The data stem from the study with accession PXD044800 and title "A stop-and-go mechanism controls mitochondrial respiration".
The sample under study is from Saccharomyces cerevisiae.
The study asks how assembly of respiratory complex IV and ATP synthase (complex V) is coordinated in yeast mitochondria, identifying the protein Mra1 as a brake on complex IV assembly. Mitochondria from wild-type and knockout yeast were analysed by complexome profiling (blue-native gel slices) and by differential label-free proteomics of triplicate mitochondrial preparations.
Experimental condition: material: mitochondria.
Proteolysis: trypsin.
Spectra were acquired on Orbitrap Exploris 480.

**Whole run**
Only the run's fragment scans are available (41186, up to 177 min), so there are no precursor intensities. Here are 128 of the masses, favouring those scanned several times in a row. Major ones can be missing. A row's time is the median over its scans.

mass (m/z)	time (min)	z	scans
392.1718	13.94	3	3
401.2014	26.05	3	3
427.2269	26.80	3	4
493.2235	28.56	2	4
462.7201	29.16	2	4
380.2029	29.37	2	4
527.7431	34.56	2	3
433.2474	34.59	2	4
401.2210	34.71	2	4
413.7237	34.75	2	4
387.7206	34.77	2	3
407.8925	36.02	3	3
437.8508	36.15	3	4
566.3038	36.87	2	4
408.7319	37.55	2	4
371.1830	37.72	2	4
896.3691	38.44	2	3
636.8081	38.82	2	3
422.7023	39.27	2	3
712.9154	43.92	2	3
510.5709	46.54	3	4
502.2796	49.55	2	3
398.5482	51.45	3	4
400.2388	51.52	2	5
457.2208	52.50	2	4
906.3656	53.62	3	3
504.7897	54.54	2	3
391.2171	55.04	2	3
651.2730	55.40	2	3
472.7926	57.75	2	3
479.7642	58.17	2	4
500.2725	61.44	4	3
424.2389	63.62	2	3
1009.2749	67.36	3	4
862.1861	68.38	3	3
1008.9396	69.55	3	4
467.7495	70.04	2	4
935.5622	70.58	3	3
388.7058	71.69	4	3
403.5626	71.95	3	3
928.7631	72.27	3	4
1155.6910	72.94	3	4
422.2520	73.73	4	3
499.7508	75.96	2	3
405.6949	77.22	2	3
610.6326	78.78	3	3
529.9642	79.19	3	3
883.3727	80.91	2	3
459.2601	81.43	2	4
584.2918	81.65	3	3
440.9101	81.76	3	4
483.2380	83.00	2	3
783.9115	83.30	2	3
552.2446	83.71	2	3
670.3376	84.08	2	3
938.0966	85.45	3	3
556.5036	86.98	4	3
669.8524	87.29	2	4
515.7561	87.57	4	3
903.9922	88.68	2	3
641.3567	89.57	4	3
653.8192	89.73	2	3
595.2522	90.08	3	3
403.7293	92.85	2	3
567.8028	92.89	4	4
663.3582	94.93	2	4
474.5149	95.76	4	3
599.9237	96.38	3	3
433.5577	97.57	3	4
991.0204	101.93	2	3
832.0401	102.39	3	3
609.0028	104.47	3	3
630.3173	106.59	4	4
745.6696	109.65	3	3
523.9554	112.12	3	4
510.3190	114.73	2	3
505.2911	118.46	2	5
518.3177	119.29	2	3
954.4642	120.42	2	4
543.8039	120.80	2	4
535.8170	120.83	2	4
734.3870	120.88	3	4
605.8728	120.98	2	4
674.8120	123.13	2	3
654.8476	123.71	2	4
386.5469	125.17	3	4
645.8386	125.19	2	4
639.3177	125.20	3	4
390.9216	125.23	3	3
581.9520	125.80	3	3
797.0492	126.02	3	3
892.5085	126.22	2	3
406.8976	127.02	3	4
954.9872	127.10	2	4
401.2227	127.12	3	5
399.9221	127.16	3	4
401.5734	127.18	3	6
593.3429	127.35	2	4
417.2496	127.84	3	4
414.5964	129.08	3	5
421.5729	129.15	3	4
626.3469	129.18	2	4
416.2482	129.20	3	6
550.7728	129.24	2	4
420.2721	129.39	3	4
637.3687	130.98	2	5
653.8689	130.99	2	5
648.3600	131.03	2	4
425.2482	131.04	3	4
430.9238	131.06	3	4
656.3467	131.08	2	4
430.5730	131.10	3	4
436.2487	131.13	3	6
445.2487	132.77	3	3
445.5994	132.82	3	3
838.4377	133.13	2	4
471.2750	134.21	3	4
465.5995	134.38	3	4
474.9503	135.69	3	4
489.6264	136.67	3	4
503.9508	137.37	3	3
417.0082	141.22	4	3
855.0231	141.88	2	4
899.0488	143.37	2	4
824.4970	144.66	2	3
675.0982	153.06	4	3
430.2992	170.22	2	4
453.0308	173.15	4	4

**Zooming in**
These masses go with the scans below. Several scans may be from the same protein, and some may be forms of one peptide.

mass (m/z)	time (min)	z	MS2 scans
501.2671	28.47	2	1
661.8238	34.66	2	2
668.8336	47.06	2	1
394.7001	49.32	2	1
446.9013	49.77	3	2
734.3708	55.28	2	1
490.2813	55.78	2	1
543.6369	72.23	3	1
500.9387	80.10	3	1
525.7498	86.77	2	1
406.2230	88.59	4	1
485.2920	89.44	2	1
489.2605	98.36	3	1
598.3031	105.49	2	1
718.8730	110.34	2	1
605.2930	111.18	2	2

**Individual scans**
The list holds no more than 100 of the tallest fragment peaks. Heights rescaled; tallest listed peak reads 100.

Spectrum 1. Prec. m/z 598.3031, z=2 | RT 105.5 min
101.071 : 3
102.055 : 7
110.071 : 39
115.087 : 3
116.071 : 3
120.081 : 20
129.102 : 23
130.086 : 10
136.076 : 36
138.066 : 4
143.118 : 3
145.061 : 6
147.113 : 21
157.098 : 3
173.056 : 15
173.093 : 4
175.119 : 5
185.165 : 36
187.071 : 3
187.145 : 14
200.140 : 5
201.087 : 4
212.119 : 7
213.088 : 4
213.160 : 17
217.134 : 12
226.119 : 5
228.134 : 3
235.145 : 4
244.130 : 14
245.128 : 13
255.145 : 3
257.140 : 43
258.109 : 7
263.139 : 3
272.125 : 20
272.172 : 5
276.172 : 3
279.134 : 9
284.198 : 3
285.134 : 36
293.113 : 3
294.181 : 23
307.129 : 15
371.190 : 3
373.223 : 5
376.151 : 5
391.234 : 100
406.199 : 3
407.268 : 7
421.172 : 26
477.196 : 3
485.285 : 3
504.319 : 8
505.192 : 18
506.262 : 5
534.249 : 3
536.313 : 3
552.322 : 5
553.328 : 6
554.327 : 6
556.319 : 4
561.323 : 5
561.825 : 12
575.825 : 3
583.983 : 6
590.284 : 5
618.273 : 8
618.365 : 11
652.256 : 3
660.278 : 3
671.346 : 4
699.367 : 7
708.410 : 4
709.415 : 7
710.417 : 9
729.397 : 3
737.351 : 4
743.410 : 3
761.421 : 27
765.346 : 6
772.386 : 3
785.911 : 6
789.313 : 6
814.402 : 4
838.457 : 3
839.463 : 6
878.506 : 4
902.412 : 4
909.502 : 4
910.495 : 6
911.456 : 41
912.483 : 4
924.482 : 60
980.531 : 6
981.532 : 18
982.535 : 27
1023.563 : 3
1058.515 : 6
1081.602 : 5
Fragment annotation: 391.234 y3, 924.482 y7, 136.076 Imm-Y, 761.421 y6, 421.172 YE[Methyl]N internal, 294.181 y2, 129.102 y1-H2O, 147.113 y1, 272.125 b3, 120.081 Imm-F, 173.056 b2, 244.130 a3, 618.365 y5, 130.086 y1-NH3, 504.319 y4, 145.061 a2, 373.223 y3-H2O, 406.199 VYE[Methyl] internal, 743.410 y6-H2O, 276.172 y2-H2O, 371.190 E[Methyl]NI internal
Suggested sequence: DGVYE[Methyl]NIPFK [0.90]
Protein: Cytochrome c oxidase subunit 8, mitochondrial (COX8, P04039)

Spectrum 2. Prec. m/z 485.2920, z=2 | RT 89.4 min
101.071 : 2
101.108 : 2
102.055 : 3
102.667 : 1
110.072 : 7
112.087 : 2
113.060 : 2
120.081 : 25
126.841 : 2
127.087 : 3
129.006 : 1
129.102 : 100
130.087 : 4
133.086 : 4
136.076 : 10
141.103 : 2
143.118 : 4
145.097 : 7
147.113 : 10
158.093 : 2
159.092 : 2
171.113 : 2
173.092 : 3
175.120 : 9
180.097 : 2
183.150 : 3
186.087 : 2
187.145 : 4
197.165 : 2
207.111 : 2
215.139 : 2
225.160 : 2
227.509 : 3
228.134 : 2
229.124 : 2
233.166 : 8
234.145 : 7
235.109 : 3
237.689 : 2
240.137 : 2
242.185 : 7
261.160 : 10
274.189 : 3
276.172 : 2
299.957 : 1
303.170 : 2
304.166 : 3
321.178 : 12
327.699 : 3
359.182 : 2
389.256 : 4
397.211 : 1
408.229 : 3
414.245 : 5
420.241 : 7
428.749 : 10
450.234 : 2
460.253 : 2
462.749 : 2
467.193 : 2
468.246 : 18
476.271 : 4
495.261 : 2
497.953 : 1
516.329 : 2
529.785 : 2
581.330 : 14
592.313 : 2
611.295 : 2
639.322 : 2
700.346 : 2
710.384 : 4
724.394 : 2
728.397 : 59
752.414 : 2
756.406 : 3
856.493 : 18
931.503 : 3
Fragment annotation: 129.102 y1-H2O, 728.397 y6, 120.081 Imm-F, 856.493 y7, 468.246 y4, 581.330 y5, 321.178 y3, 261.160 FI internal, 147.113 y1, 428.749 y7^2+, 233.166 FI-CO internal, 242.185 b2, 420.241 y7-NH3^2+, 234.145 y2, 130.087 y1-NH3, 710.384 y6-H2O, 389.256 b3, 408.229 FIF internal, 235.109 FS internal, 225.160 b2-NH3, 276.172 KF internal, 450.234 y4-H2O, 303.170 y3-H2O, 101.108 Imm-K, 495.261 FIFS internal, 207.111 FS-CO internal
Suggested sequence: IKFIFSSK [0.99]
Protein: MIOREX complex component 9 (MRX9, Q07349)

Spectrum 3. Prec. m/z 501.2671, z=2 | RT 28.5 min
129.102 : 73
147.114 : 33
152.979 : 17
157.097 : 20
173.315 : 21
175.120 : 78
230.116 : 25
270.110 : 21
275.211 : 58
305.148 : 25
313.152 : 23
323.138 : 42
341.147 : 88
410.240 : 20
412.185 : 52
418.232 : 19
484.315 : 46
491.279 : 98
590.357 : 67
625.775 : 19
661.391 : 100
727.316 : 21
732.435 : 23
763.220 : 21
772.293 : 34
Fragment annotation: 661.391 y6, 491.279 y4, 341.147 b4, 129.102 y1-H2O, 590.357 y5, 275.211 y2, 412.185 b5, 323.138 b4-H2O, 147.114 y1, 230.116 ASA internal, 313.152 a4, 732.435 y7, 727.316 b8, 270.110 b3, 410.240 y8^2+
Suggested sequence: [Gln->pyro-Glu]-QASAAVSEKK [0.99]
Protein: Protein ZEO1 (ZEO1, Q08245)

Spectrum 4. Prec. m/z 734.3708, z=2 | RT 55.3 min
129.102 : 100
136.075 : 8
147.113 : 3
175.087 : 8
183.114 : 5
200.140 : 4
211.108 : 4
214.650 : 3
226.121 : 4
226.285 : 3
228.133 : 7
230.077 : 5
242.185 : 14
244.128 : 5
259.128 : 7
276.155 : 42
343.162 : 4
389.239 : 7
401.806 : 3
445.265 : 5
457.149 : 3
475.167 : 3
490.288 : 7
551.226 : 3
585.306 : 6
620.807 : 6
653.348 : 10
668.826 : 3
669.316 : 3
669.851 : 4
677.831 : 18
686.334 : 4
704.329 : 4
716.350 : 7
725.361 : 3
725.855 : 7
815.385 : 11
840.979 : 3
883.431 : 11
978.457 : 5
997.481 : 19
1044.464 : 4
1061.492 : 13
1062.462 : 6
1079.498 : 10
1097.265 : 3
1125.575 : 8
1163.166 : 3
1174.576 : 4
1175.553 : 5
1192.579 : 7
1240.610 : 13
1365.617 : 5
Fragment annotation: 276.155 y2, 997.481 y8, 677.831 y11^2+, 242.185 LK internal, 1061.492 b9-H2O, 1240.610 y10, 883.431 y7, 815.385 b7, 1079.498 b9, 653.348 y5, 1125.575 y9, 136.075 Imm-Y, 228.133 b2, 490.288 y4, 1192.579 b10, 725.855 precursor-NH3^2+, 389.239 y3, 259.128 y2-NH3, 585.306 b5, 620.807 y10^2+, 1062.462 b9-NH3, 1175.553 b10-NH3, 978.457 b8, 244.128 DK internal, 230.077 ND internal, 211.108 b2-NH3, 343.162 b3, 200.140 a2, 1174.576 b10-H2O, 686.334 b6, 668.826 y11-H2O^2+, 669.316 b6-NH3, 725.361 precursor-H2O^2+
Suggested sequence: INDKNTEYTLKE [0.99]
Protein: MIOREX complex component 9 (MRX9, Q07349)

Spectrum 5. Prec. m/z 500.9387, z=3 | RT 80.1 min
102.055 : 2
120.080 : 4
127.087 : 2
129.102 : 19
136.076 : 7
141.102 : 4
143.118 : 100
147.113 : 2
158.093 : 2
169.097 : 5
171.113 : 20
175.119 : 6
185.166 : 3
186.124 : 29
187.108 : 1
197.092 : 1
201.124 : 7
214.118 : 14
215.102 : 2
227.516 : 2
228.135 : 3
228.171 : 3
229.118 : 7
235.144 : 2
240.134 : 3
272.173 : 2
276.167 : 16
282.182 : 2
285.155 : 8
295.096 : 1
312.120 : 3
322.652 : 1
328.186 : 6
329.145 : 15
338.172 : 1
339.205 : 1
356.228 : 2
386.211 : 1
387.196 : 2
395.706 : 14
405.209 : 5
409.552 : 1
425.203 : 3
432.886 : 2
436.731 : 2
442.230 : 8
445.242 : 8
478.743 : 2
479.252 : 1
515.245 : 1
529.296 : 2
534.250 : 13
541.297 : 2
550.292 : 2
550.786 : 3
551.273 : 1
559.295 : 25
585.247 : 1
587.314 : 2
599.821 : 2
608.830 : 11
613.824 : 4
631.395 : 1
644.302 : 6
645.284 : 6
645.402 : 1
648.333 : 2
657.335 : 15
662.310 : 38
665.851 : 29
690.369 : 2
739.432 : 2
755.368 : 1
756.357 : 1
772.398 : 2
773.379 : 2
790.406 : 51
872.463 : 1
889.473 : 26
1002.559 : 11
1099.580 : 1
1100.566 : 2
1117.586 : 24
Fragment annotation: 143.118 a2, 790.406 y6, 662.310 y5, 665.851 y11^2+, 186.124 NV-CO internal, 889.473 y7, 559.295 y9^2+, 1117.586 y9, 171.113 b2, 276.167 y2, 657.335 y11-NH3^2+, 329.145 NVD internal, 395.706 y6^2+, 214.118 NV internal, 534.250 y4, 608.830 y10^2+, 1002.559 y8, 442.230 LNVD internal, 285.155 b3, 445.242 y7^2+, 229.118 DL internal, 201.124 DL-CO internal, 175.119 y1, 328.186 VDL internal, 644.302 y5-H2O, 645.284 y5-NH3, 405.209 y3, 228.171 VK internal, 550.786 y9-NH3^2+, 228.135 LN internal, 387.196 y3-H2O, 356.228 VKQ internal, 1100.566 y9-NH3, 215.102 VD internal, 773.379 y6-NH3, 550.292 y9-H2O^2+, 772.398 y6-H2O, 436.731 y7-NH3^2+, 102.055 Imm-E, 158.093 y1-NH3, 599.821 y10-H2O^2+, 187.108 VD-CO internal, 1099.580 y9-H2O, 322.652 y5-H2O^2+, 515.245 KQEE internal
Suggested sequence: GLNVDLVKQEETR [0.99]
Protein: MIOREX complex component 9 (MRX9, Q07349)

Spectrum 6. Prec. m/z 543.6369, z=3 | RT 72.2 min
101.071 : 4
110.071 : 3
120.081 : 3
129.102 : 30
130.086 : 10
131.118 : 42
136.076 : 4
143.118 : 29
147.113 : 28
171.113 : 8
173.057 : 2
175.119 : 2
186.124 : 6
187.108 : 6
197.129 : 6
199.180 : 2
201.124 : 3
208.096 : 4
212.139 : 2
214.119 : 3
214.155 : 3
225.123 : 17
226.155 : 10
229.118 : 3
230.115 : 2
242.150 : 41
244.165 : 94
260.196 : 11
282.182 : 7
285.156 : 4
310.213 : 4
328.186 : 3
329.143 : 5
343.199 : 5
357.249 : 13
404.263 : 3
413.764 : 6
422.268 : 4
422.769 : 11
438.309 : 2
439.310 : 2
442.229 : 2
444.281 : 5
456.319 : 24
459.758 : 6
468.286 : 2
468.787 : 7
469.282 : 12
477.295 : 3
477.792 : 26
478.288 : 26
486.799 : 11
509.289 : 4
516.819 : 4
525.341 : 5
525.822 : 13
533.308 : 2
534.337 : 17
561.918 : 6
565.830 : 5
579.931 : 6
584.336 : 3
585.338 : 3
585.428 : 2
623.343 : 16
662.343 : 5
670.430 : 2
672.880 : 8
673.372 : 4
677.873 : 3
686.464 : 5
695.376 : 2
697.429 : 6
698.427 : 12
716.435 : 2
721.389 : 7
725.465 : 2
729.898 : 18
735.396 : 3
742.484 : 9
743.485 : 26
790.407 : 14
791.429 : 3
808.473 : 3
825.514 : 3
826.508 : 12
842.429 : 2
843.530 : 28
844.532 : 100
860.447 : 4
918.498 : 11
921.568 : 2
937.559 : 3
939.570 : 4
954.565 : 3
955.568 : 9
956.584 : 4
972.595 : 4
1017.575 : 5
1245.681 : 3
Against scan 5, this peptide measures about 128.09 Da heavier. Shared peaks include scan 5's b2 and b3. Shifted by that mass: scan 5's y2 to 404.263 (y3 here), y3 to 533.308 (y4 here), y4 to 662.343 (y5 here), y5 to 790.407 (y6 here), y6 to 918.498 (y7 here).
Fragment annotation: 129.102 y1-H2O, 143.118 a2, 147.113 y1, 729.898 y12^2+, 623.343 y10^2+, 790.407 y6, 918.498 y7, 130.086 y1-NH3, 171.113 b2, 672.880 y11^2+, 721.389 y12-NH3^2+, 459.758 y7^2+, 1017.575 y8, 565.830 y9^2+, 662.343 y5, 509.289 y8^2+, 285.156 b3, 101.071 Imm-Q, 1245.681 y10, 404.263 y3, 533.308 y4
Suggested sequence: GLNVDLVKQEETRK [0.99]
Protein: MIOREX complex component 9 (MRX9, Q07349)

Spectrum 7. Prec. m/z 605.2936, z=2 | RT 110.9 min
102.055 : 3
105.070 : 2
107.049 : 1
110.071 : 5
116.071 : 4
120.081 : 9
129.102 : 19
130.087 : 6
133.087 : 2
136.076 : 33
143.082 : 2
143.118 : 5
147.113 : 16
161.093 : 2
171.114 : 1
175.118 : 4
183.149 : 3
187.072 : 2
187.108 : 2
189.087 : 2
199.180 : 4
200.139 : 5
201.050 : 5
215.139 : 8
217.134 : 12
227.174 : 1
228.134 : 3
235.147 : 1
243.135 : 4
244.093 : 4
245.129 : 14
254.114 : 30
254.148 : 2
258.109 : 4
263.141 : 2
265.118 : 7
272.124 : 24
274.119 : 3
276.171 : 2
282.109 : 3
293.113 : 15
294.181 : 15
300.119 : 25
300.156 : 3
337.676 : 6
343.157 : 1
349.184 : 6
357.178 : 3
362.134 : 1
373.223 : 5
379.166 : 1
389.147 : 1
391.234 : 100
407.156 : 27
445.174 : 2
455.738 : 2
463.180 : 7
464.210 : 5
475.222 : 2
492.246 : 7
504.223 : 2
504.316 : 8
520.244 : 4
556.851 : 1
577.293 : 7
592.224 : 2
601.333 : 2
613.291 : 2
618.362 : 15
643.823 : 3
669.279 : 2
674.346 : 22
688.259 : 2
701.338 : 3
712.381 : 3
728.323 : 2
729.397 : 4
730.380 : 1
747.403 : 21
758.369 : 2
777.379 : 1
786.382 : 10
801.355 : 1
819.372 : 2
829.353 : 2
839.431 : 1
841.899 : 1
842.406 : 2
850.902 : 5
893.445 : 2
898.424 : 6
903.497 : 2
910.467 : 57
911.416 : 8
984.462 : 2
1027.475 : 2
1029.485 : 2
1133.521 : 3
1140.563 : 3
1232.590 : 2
Compared with scan 1, this peptide measures about 13.98 Da heavier. The peaks in common include scan 1's y1, y2, y3, y4 and y5.
Fragment annotation: 391.234 y3, 910.467 y7, 136.076 Imm-Y, 407.156 YEN internal, 300.119 b3, 272.124 a3, 747.403 y6, 129.102 y1-H2O, 147.113 y1, 294.181 y2, 293.113 YE internal, 618.362 y5, 245.129 PF internal, 217.134 PF-CO internal, 120.081 Imm-F, 504.316 y4, 463.180 b4, 265.118 YE-CO internal, 130.087 y1-NH3, 201.050 b2, 373.223 y3-H2O, 200.139 NI-CO internal, 729.397 y6-H2O, 520.244 YENI internal, 244.093 EN internal, 282.109 b3-H2O, 357.178 ENI internal, 228.134 NI internal, 102.055 Imm-E, 893.445 y7-NH3, 276.171 y2-H2O, 263.141 VY internal, 592.224 b5, 445.174 b4-H2O, 601.333 y5-NH3, 455.738 y7^2+, 688.259 b6-H2O, 730.380 y6-NH3, 389.147 YEN-H2O internal
Suggested sequence: [Formyl]-DGVYENIPFK [0.85]
Protein: Cytochrome c oxidase subunit 8, mitochondrial (COX8, P04039)

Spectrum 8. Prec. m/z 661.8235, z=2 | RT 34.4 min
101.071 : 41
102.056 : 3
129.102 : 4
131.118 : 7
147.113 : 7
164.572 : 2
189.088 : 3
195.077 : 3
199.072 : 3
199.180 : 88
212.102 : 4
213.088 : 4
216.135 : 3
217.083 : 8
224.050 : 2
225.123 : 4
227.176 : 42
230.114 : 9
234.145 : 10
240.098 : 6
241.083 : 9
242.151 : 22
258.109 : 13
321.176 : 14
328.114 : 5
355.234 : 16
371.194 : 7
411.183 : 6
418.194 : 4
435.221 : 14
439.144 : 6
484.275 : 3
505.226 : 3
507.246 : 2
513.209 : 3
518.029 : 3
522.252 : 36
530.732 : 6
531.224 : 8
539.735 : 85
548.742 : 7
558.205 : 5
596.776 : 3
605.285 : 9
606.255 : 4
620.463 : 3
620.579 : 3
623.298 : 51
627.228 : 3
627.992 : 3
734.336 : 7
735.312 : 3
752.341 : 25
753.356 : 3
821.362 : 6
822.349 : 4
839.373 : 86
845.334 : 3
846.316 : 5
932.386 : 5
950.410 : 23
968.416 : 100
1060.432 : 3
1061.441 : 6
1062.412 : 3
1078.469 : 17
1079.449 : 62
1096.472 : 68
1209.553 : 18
Fragment annotation: 968.416 y9, 199.180 a2, 839.373 y8, 539.735 y10-H2O^2+, 1096.472 y10, 1079.449 y10-NH3, 623.298 y6, 227.176 b2, 101.071 Imm-Q, 522.252 y5, 752.341 y7, 950.410 y9-H2O, 242.151 LQ internal, 1209.553 y11, 1078.469 y10-H2O, 355.234 b3, 435.221 y4, 321.176 y3, 258.109 QE internal, 234.145 y2, 605.285 y11^2+, 230.114 QE-CO internal, 217.083 ES internal, 371.194 LQE internal, 147.113 y1, 734.336 y7-H2O, 548.742 y10^2+, 240.098 QE-H2O internal, 821.362 y8-H2O, 411.183 y8-H2O^2+, 822.349 y8-NH3, 418.194 y4-NH3, 129.102 y1-H2O, 102.056 Imm-E, 596.776 y11-NH3^2+, 505.226 y5-NH3, 189.088 TS internal, 199.072 ES-H2O internal, 484.275 b4, 735.312 y7-NH3, 216.135 y2-H2O
Suggested sequence: ILQESETSNSSK [0.99]
Protein: MIOREX complex component 9 (MRX9, Q07349)

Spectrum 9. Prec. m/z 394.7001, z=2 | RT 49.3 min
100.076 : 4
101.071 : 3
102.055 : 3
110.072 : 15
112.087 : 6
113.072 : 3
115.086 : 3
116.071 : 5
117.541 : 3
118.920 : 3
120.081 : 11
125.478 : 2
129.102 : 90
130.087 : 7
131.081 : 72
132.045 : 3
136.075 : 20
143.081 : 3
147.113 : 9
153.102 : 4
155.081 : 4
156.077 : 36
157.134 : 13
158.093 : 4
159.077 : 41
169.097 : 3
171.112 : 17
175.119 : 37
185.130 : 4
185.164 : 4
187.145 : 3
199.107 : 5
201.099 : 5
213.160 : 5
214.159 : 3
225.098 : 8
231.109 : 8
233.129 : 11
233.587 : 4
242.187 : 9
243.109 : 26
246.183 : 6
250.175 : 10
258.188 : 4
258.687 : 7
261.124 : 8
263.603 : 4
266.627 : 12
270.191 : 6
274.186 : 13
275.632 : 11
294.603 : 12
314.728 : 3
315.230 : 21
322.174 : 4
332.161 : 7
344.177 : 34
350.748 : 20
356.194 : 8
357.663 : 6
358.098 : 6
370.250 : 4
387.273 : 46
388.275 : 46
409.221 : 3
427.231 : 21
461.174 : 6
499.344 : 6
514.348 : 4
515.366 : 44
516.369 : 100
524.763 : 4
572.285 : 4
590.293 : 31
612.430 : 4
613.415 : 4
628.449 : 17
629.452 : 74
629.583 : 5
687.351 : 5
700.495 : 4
Fragment annotation: 156.077 y1, 344.177 y6^2+, 590.293 y5, 243.109 y2, 427.231 y4, 136.075 Imm-Y, 171.112 a2, 110.072 Imm-H, 225.098 y2-H2O, 356.194 y3, 332.161 PYA internal, 687.351 y6, 199.107 b2, 572.285 y5-H2O, 409.221 y4-H2O
Suggested sequence: TPYALSH [0.99]
Protein: Cytochrome c oxidase subunit 8, mitochondrial (COX8, P04039)

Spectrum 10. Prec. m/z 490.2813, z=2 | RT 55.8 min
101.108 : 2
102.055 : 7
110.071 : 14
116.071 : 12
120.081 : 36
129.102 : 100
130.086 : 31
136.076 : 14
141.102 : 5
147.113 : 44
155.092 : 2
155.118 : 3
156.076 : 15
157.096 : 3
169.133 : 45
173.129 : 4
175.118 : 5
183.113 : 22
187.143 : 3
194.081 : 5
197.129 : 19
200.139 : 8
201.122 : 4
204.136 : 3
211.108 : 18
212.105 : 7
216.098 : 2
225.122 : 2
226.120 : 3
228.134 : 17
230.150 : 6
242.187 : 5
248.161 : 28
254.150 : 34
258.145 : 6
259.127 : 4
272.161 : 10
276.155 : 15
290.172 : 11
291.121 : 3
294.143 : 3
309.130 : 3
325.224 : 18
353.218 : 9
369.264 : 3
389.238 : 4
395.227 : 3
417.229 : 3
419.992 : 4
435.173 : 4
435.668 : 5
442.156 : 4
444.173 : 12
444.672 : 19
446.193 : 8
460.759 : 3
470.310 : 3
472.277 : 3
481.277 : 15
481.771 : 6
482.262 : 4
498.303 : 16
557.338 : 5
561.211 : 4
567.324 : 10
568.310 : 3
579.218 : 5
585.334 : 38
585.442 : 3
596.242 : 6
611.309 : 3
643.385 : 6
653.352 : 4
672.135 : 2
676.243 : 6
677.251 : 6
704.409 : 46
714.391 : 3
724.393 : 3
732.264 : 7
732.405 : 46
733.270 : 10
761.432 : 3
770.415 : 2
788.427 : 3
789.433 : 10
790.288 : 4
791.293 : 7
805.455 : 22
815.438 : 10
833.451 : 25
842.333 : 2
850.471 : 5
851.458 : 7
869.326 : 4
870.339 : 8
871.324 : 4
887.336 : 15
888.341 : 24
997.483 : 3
Fragment annotation: 129.102 y1-H2O, 704.409 a6, 732.405 b6, 147.113 y1, 585.334 b5, 120.081 Imm-F, 130.086 y1-NH3, 248.161 y2, 833.451 b7, 805.455 y7-H2O, 498.303 b4, 481.277 precursor-H2O^2+, 567.324 b5-H2O, 815.438 b7-H2O, 102.055 Imm-E, 230.150 y2-H2O, 481.771 precursor-NH3^2+, 557.338 a5, 482.262 y4, 470.310 a4, 568.310 b5-NH3, 724.393 y6, 611.309 y5, 395.227 y3, 714.391 b6-H2O, 369.264 b3, 417.229 b7^2+, 101.108 Imm-K
Suggested sequence: RVLESFTK [0.99]
Protein: MIOREX complex component 9 (MRX9, Q07349)

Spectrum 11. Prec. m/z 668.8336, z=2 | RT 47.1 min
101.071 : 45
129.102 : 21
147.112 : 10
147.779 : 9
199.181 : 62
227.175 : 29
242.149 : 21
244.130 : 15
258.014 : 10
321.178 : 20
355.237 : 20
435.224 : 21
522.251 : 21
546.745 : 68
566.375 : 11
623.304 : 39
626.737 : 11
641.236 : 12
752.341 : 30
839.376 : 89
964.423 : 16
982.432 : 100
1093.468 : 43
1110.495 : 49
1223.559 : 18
Compared with scan 8, this peptide measures about 14.02 Da heavier. The peaks in common include scan 8's b3, y1, y3, y4, y5, y6, y7 and y8. Moved by the same mass: scan 8's y9 to 982.432, y10 to 1110.495, y11 to 1223.559.
Fragment annotation: 982.432 y9, 839.376 y8, 546.745 y10-H2O^2+, 199.181 a2, 1110.495 y10, 101.071 Imm-Q, 1093.468 y10-NH3, 623.304 y6, 752.341 y7, 227.175 b2, 522.251 y5, 242.149 LQ internal, 435.224 y4, 129.102 y1-H2O, 355.237 b3, 321.178 y3, 1223.559 y11, 964.423 y9-H2O, 147.112 y1
Suggested sequence: ILQE[Methyl]SETSNSSK [0.90]
Protein: MIOREX complex component 9 (MRX9, Q07349)

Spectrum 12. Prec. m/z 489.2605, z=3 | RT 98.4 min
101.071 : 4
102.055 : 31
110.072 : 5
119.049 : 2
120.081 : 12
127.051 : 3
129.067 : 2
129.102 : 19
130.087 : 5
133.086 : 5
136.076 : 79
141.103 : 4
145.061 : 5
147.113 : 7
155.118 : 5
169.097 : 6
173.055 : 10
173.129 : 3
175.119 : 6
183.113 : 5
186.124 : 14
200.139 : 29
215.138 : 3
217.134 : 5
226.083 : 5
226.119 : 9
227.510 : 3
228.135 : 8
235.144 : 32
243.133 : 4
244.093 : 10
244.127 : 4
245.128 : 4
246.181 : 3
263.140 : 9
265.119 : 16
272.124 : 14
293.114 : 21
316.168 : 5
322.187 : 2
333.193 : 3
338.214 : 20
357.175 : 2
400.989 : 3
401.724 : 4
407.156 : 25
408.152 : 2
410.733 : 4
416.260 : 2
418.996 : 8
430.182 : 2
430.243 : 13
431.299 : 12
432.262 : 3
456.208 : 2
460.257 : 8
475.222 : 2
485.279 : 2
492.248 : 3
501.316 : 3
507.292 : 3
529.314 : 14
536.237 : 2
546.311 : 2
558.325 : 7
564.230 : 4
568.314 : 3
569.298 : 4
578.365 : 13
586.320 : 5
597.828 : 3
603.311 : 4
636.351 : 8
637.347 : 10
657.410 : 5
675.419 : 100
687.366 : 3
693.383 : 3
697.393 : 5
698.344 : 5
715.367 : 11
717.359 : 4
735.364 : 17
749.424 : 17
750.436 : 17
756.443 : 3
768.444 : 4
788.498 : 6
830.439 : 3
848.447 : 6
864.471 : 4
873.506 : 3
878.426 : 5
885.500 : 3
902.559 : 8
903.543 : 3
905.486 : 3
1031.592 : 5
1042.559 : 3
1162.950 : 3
Relative to scan 1, this peptide measures about 270.17 Da heavier. Recurring here: scan 1's b2, b3 and y1. Moved by the same mass: scan 1's y6 to 1031.592 (y8 here).
Fragment annotation: 675.419 y5, 136.076 Imm-Y, 102.055 Imm-E, 407.156 YEN internal, 338.214 y5^2+, 129.102 y1-H2O, 272.124 b3, 529.314 PFK[Carbamidomethyl]V internal, 430.243 PFK[Carbamidomethyl] internal, 578.365 y4, 120.081 Imm-F, 431.299 y3, 173.055 b2, 147.113 y1, 788.498 y6, 145.061 a2, 130.087 y1-NH3, 1031.592 y8, 564.230 b5, 244.127 a3, 597.828 y9^2+, 507.292 y8-H2O^2+, 432.262 FK[Carbamidomethyl]V internal, 246.181 y2, 357.175 ENI internal, 536.237 a5
Suggested sequence: DGVYENIPFK[Carbamidomethyl]VK [0.90]
Protein: Cytochrome c oxidase subunit 8, mitochondrial (COX8, P04039)

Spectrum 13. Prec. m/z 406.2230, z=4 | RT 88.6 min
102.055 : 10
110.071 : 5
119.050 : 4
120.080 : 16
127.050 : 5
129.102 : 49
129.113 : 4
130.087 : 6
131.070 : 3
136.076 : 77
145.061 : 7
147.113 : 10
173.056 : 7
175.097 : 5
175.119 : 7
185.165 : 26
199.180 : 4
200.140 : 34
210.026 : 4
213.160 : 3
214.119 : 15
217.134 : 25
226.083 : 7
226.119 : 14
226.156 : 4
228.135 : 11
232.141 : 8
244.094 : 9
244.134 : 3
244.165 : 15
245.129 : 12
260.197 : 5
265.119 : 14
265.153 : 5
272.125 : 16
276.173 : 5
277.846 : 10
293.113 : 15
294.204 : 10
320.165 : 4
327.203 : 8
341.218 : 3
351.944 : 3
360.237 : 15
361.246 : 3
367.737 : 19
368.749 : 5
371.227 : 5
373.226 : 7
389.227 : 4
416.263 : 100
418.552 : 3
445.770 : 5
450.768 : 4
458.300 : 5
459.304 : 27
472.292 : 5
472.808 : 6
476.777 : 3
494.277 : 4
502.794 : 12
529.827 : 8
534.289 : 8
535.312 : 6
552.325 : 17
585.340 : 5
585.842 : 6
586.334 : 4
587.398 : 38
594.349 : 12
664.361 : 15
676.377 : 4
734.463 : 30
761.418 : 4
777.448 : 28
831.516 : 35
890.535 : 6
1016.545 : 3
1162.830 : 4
Against scan 12, the neutral mass is about 156.10 Da heavier. Shared peaks include that scan's b2 and b3. Moved by the same mass, divided by the ion's charge: scan 12's y3 to 587.398 (y5 here), y4 to 734.463 (y6 here), y5 to 831.516 (y7 here), y5^2+ to 416.263 (y7^2+ here).
Fragment annotation: 416.263 y7^2+, 136.076 Imm-Y, 587.398 y5, 831.516 y7, 200.140 NI-CO internal, 734.463 y6, 459.304 y4, 217.134 PF-CO internal, 367.737 y6^2+, 120.080 Imm-F, 272.125 b3, 293.113 YE internal, 360.237 y3, 265.119 YE-CO internal, 594.349 y10^2+, 245.129 PF internal, 228.135 NI internal, 294.204 y5^2+, 102.055 Imm-E, 277.846 y7^3+, 244.094 EN internal, 529.827 y9^2+, 232.141 y2, 145.061 a2, 173.056 b2, 175.119 y1, 226.083 EN-H2O internal, 373.226 PFK internal, 472.808 y8^2+, 585.842 y10-NH3^2+, 276.173 FK internal, 585.340 y10-H2O^2+, 472.292 PFKV internal, 129.113 Imm-R
Suggested sequence: DGVYENIPFKVKGR [0.99]
Protein: Cytochrome c oxidase subunit 8, mitochondrial (COX8, P04039)

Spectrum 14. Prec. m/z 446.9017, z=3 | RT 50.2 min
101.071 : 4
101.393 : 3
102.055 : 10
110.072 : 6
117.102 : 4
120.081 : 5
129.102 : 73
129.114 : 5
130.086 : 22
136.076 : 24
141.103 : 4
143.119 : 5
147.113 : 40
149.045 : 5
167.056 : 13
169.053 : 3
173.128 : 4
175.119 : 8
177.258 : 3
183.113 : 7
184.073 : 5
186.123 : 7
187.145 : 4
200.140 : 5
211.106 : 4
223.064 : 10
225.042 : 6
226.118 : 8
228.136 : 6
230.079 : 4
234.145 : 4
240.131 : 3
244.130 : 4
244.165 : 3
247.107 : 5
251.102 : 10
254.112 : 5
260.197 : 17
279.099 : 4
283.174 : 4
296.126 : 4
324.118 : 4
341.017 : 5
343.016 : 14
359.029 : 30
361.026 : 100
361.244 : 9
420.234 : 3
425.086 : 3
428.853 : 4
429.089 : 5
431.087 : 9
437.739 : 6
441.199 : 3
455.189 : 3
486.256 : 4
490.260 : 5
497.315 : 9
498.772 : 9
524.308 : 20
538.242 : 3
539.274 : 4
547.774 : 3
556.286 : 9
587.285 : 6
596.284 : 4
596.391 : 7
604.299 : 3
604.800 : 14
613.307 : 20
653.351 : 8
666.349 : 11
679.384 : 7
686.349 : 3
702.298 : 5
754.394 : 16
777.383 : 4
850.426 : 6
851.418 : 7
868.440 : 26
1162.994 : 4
Compared with scan 4, the neutral mass is about 129.04 Da lighter. Shared peaks include that scan's b2 and b6. Shifted by that mass: scan 4's y2 to 147.113 (y1 here), y3 to 260.197 (y2 here), y4 to 361.244 (y3 here), y5 to 524.308 (y4 here), y7 to 754.394 (y6 here).
Fragment annotation: 129.102 y1-H2O, 147.113 y1, 868.440 y7, 136.076 Imm-Y, 130.086 y1-NH3, 613.307 y10^2+, 524.308 y4, 260.197 y2, 754.394 y6, 604.800 y10-NH3^2+, 102.055 Imm-E, 361.244 y3, 556.286 y9^2+, 498.772 y8^2+, 653.351 y5, 851.418 y7-NH3, 850.426 y7-H2O, 228.136 b2, 490.260 y8-NH3^2+, 200.140 a2, 211.106 b2-NH3, 604.299 y10-H2O^2+, 547.774 y9-NH3^2+, 686.349 b6
Suggested sequence: INDKNTEYTLK [0.99]
Protein: MIOREX complex component 9 (MRX9, Q07349)

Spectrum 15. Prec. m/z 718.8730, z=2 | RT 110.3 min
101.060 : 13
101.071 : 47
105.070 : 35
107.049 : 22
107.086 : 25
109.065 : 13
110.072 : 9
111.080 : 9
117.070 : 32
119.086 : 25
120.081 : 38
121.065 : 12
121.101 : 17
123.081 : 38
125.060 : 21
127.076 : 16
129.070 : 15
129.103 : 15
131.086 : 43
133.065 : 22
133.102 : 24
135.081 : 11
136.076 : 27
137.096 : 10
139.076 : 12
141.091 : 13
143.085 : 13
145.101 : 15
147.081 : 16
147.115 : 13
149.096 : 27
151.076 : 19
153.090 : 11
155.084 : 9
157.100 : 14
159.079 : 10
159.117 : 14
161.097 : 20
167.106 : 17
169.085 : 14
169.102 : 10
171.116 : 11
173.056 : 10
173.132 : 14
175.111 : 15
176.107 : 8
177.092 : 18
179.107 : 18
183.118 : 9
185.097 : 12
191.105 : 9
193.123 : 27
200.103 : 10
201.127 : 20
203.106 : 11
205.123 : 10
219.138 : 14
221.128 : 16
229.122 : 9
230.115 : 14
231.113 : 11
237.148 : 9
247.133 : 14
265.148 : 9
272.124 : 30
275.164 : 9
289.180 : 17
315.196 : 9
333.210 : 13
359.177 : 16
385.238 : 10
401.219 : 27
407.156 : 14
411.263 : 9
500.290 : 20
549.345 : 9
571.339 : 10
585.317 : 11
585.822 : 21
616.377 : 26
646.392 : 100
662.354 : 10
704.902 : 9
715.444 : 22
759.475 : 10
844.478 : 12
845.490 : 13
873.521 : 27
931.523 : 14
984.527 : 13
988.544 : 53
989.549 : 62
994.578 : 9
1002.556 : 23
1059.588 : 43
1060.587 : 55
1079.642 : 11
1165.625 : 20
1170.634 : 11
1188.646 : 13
Relative to scan 12, the neutral mass is about 29.03 Da lighter. Recurring here: scan 12's b2, b3 and y1. Shifted by that mass: that scan's y4 to 549.345, y5 to 646.392, y6 to 759.475, y8 to 1002.556.
Fragment annotation: 646.392 y5, 120.081 Imm-F, 272.124 b3, 136.076 Imm-Y, 873.521 y7, 1002.556 y8, 1165.625 y9, 129.103 y1-H2O, 147.115 y1, 173.056 b2, 759.475 y6, 549.345 y4
Suggested sequence: DGVYENIPFK[Formyl]VK [0.85]
Protein: Cytochrome c oxidase subunit 8, mitochondrial (COX8, P04039)

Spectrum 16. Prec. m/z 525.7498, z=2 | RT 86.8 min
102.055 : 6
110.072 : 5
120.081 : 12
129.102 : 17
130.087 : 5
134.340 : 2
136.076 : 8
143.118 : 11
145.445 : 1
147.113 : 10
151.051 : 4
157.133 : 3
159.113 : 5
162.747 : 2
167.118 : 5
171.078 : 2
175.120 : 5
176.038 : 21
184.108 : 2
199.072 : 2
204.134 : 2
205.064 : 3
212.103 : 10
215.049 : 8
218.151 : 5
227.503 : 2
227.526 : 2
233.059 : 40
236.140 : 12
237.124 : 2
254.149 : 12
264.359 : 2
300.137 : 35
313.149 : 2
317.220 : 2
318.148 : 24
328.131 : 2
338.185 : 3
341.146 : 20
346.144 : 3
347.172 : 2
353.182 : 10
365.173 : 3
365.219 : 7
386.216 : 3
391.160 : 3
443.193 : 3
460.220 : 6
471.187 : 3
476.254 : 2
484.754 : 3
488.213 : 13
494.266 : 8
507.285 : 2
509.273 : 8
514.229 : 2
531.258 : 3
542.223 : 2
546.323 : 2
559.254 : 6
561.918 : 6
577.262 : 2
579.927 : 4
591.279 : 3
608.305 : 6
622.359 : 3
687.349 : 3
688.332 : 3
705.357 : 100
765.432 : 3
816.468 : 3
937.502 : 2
Fragment annotation: 705.357 y6, 233.059 b2, 318.148 a3, 176.038 b1, 341.146 PNE internal, 129.102 y1-H2O, 488.213 PNEF internal, 120.081 Imm-F, 212.103 PN internal, 353.182 y6^2+, 147.113 y1, 215.049 b2-H2O, 494.266 y4, 365.219 y3, 102.055 Imm-E, 559.254 PNEFA internal, 608.305 y5, 130.087 y1-NH3, 218.151 y2, 687.349 y6-H2O, 688.332 y6-NH3, 346.144 b3, 205.064 a2, 391.160 NEF internal, 443.193 b4, 591.279 y5-NH3, 476.254 y4-H2O, 328.131 b3-H2O, 184.108 PN-CO internal
Suggested sequence: [Formyl]-M[Oxidation]GIPNEFAK [0.90]
Protein: MIOREX complex component 9 (MRX9, Q07349)

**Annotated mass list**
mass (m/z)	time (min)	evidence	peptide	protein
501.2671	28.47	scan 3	[Gln->pyro-Glu]-QASAAVSEKK	ZEO1
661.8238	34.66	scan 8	ILQESETSNSSK	MRX9
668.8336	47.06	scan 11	ILQE[Methyl]SETSNSSK	MRX9
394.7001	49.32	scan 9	TPYALSH	COX8
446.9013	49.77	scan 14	INDKNTEYTLK	MRX9
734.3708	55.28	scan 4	INDKNTEYTLKE	MRX9
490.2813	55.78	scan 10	RVLESFTK	MRX9
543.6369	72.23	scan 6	GLNVDLVKQEETRK	MRX9
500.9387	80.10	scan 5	GLNVDLVKQEETR	MRX9
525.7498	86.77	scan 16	[Formyl]-M[Oxidation]GIPNEFAK	MRX9
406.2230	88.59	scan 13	DGVYENIPFKVKGR	COX8
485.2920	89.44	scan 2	IKFIFSSK	MRX9
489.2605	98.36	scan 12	DGVYENIPFK[Carbamidomethyl]VK	COX8
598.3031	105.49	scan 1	DGVYE[Methyl]NIPFK	COX8
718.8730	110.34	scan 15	DGVYENIPFK[Formyl]VK	COX8
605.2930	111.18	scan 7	[Formyl]-DGVYENIPFK	COX8

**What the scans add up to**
- Scans 1, 7, 9, 12, 13 and 15: 4 peptides of Cytochrome c oxidase subunit 8, mitochondrial (COX8, P04039). These scans cover residues 32-45 and 47-53 of its 78 residues.
- Scans 2, 4, 5, 6, 8, 10, 11, 14 and 16: 8 peptides of MIOREX complex component 9 (MRX9, Q07349). These scans cover residues 106-113, 219-241, 250-257, 359-370 and 409-420 of its 420 residues.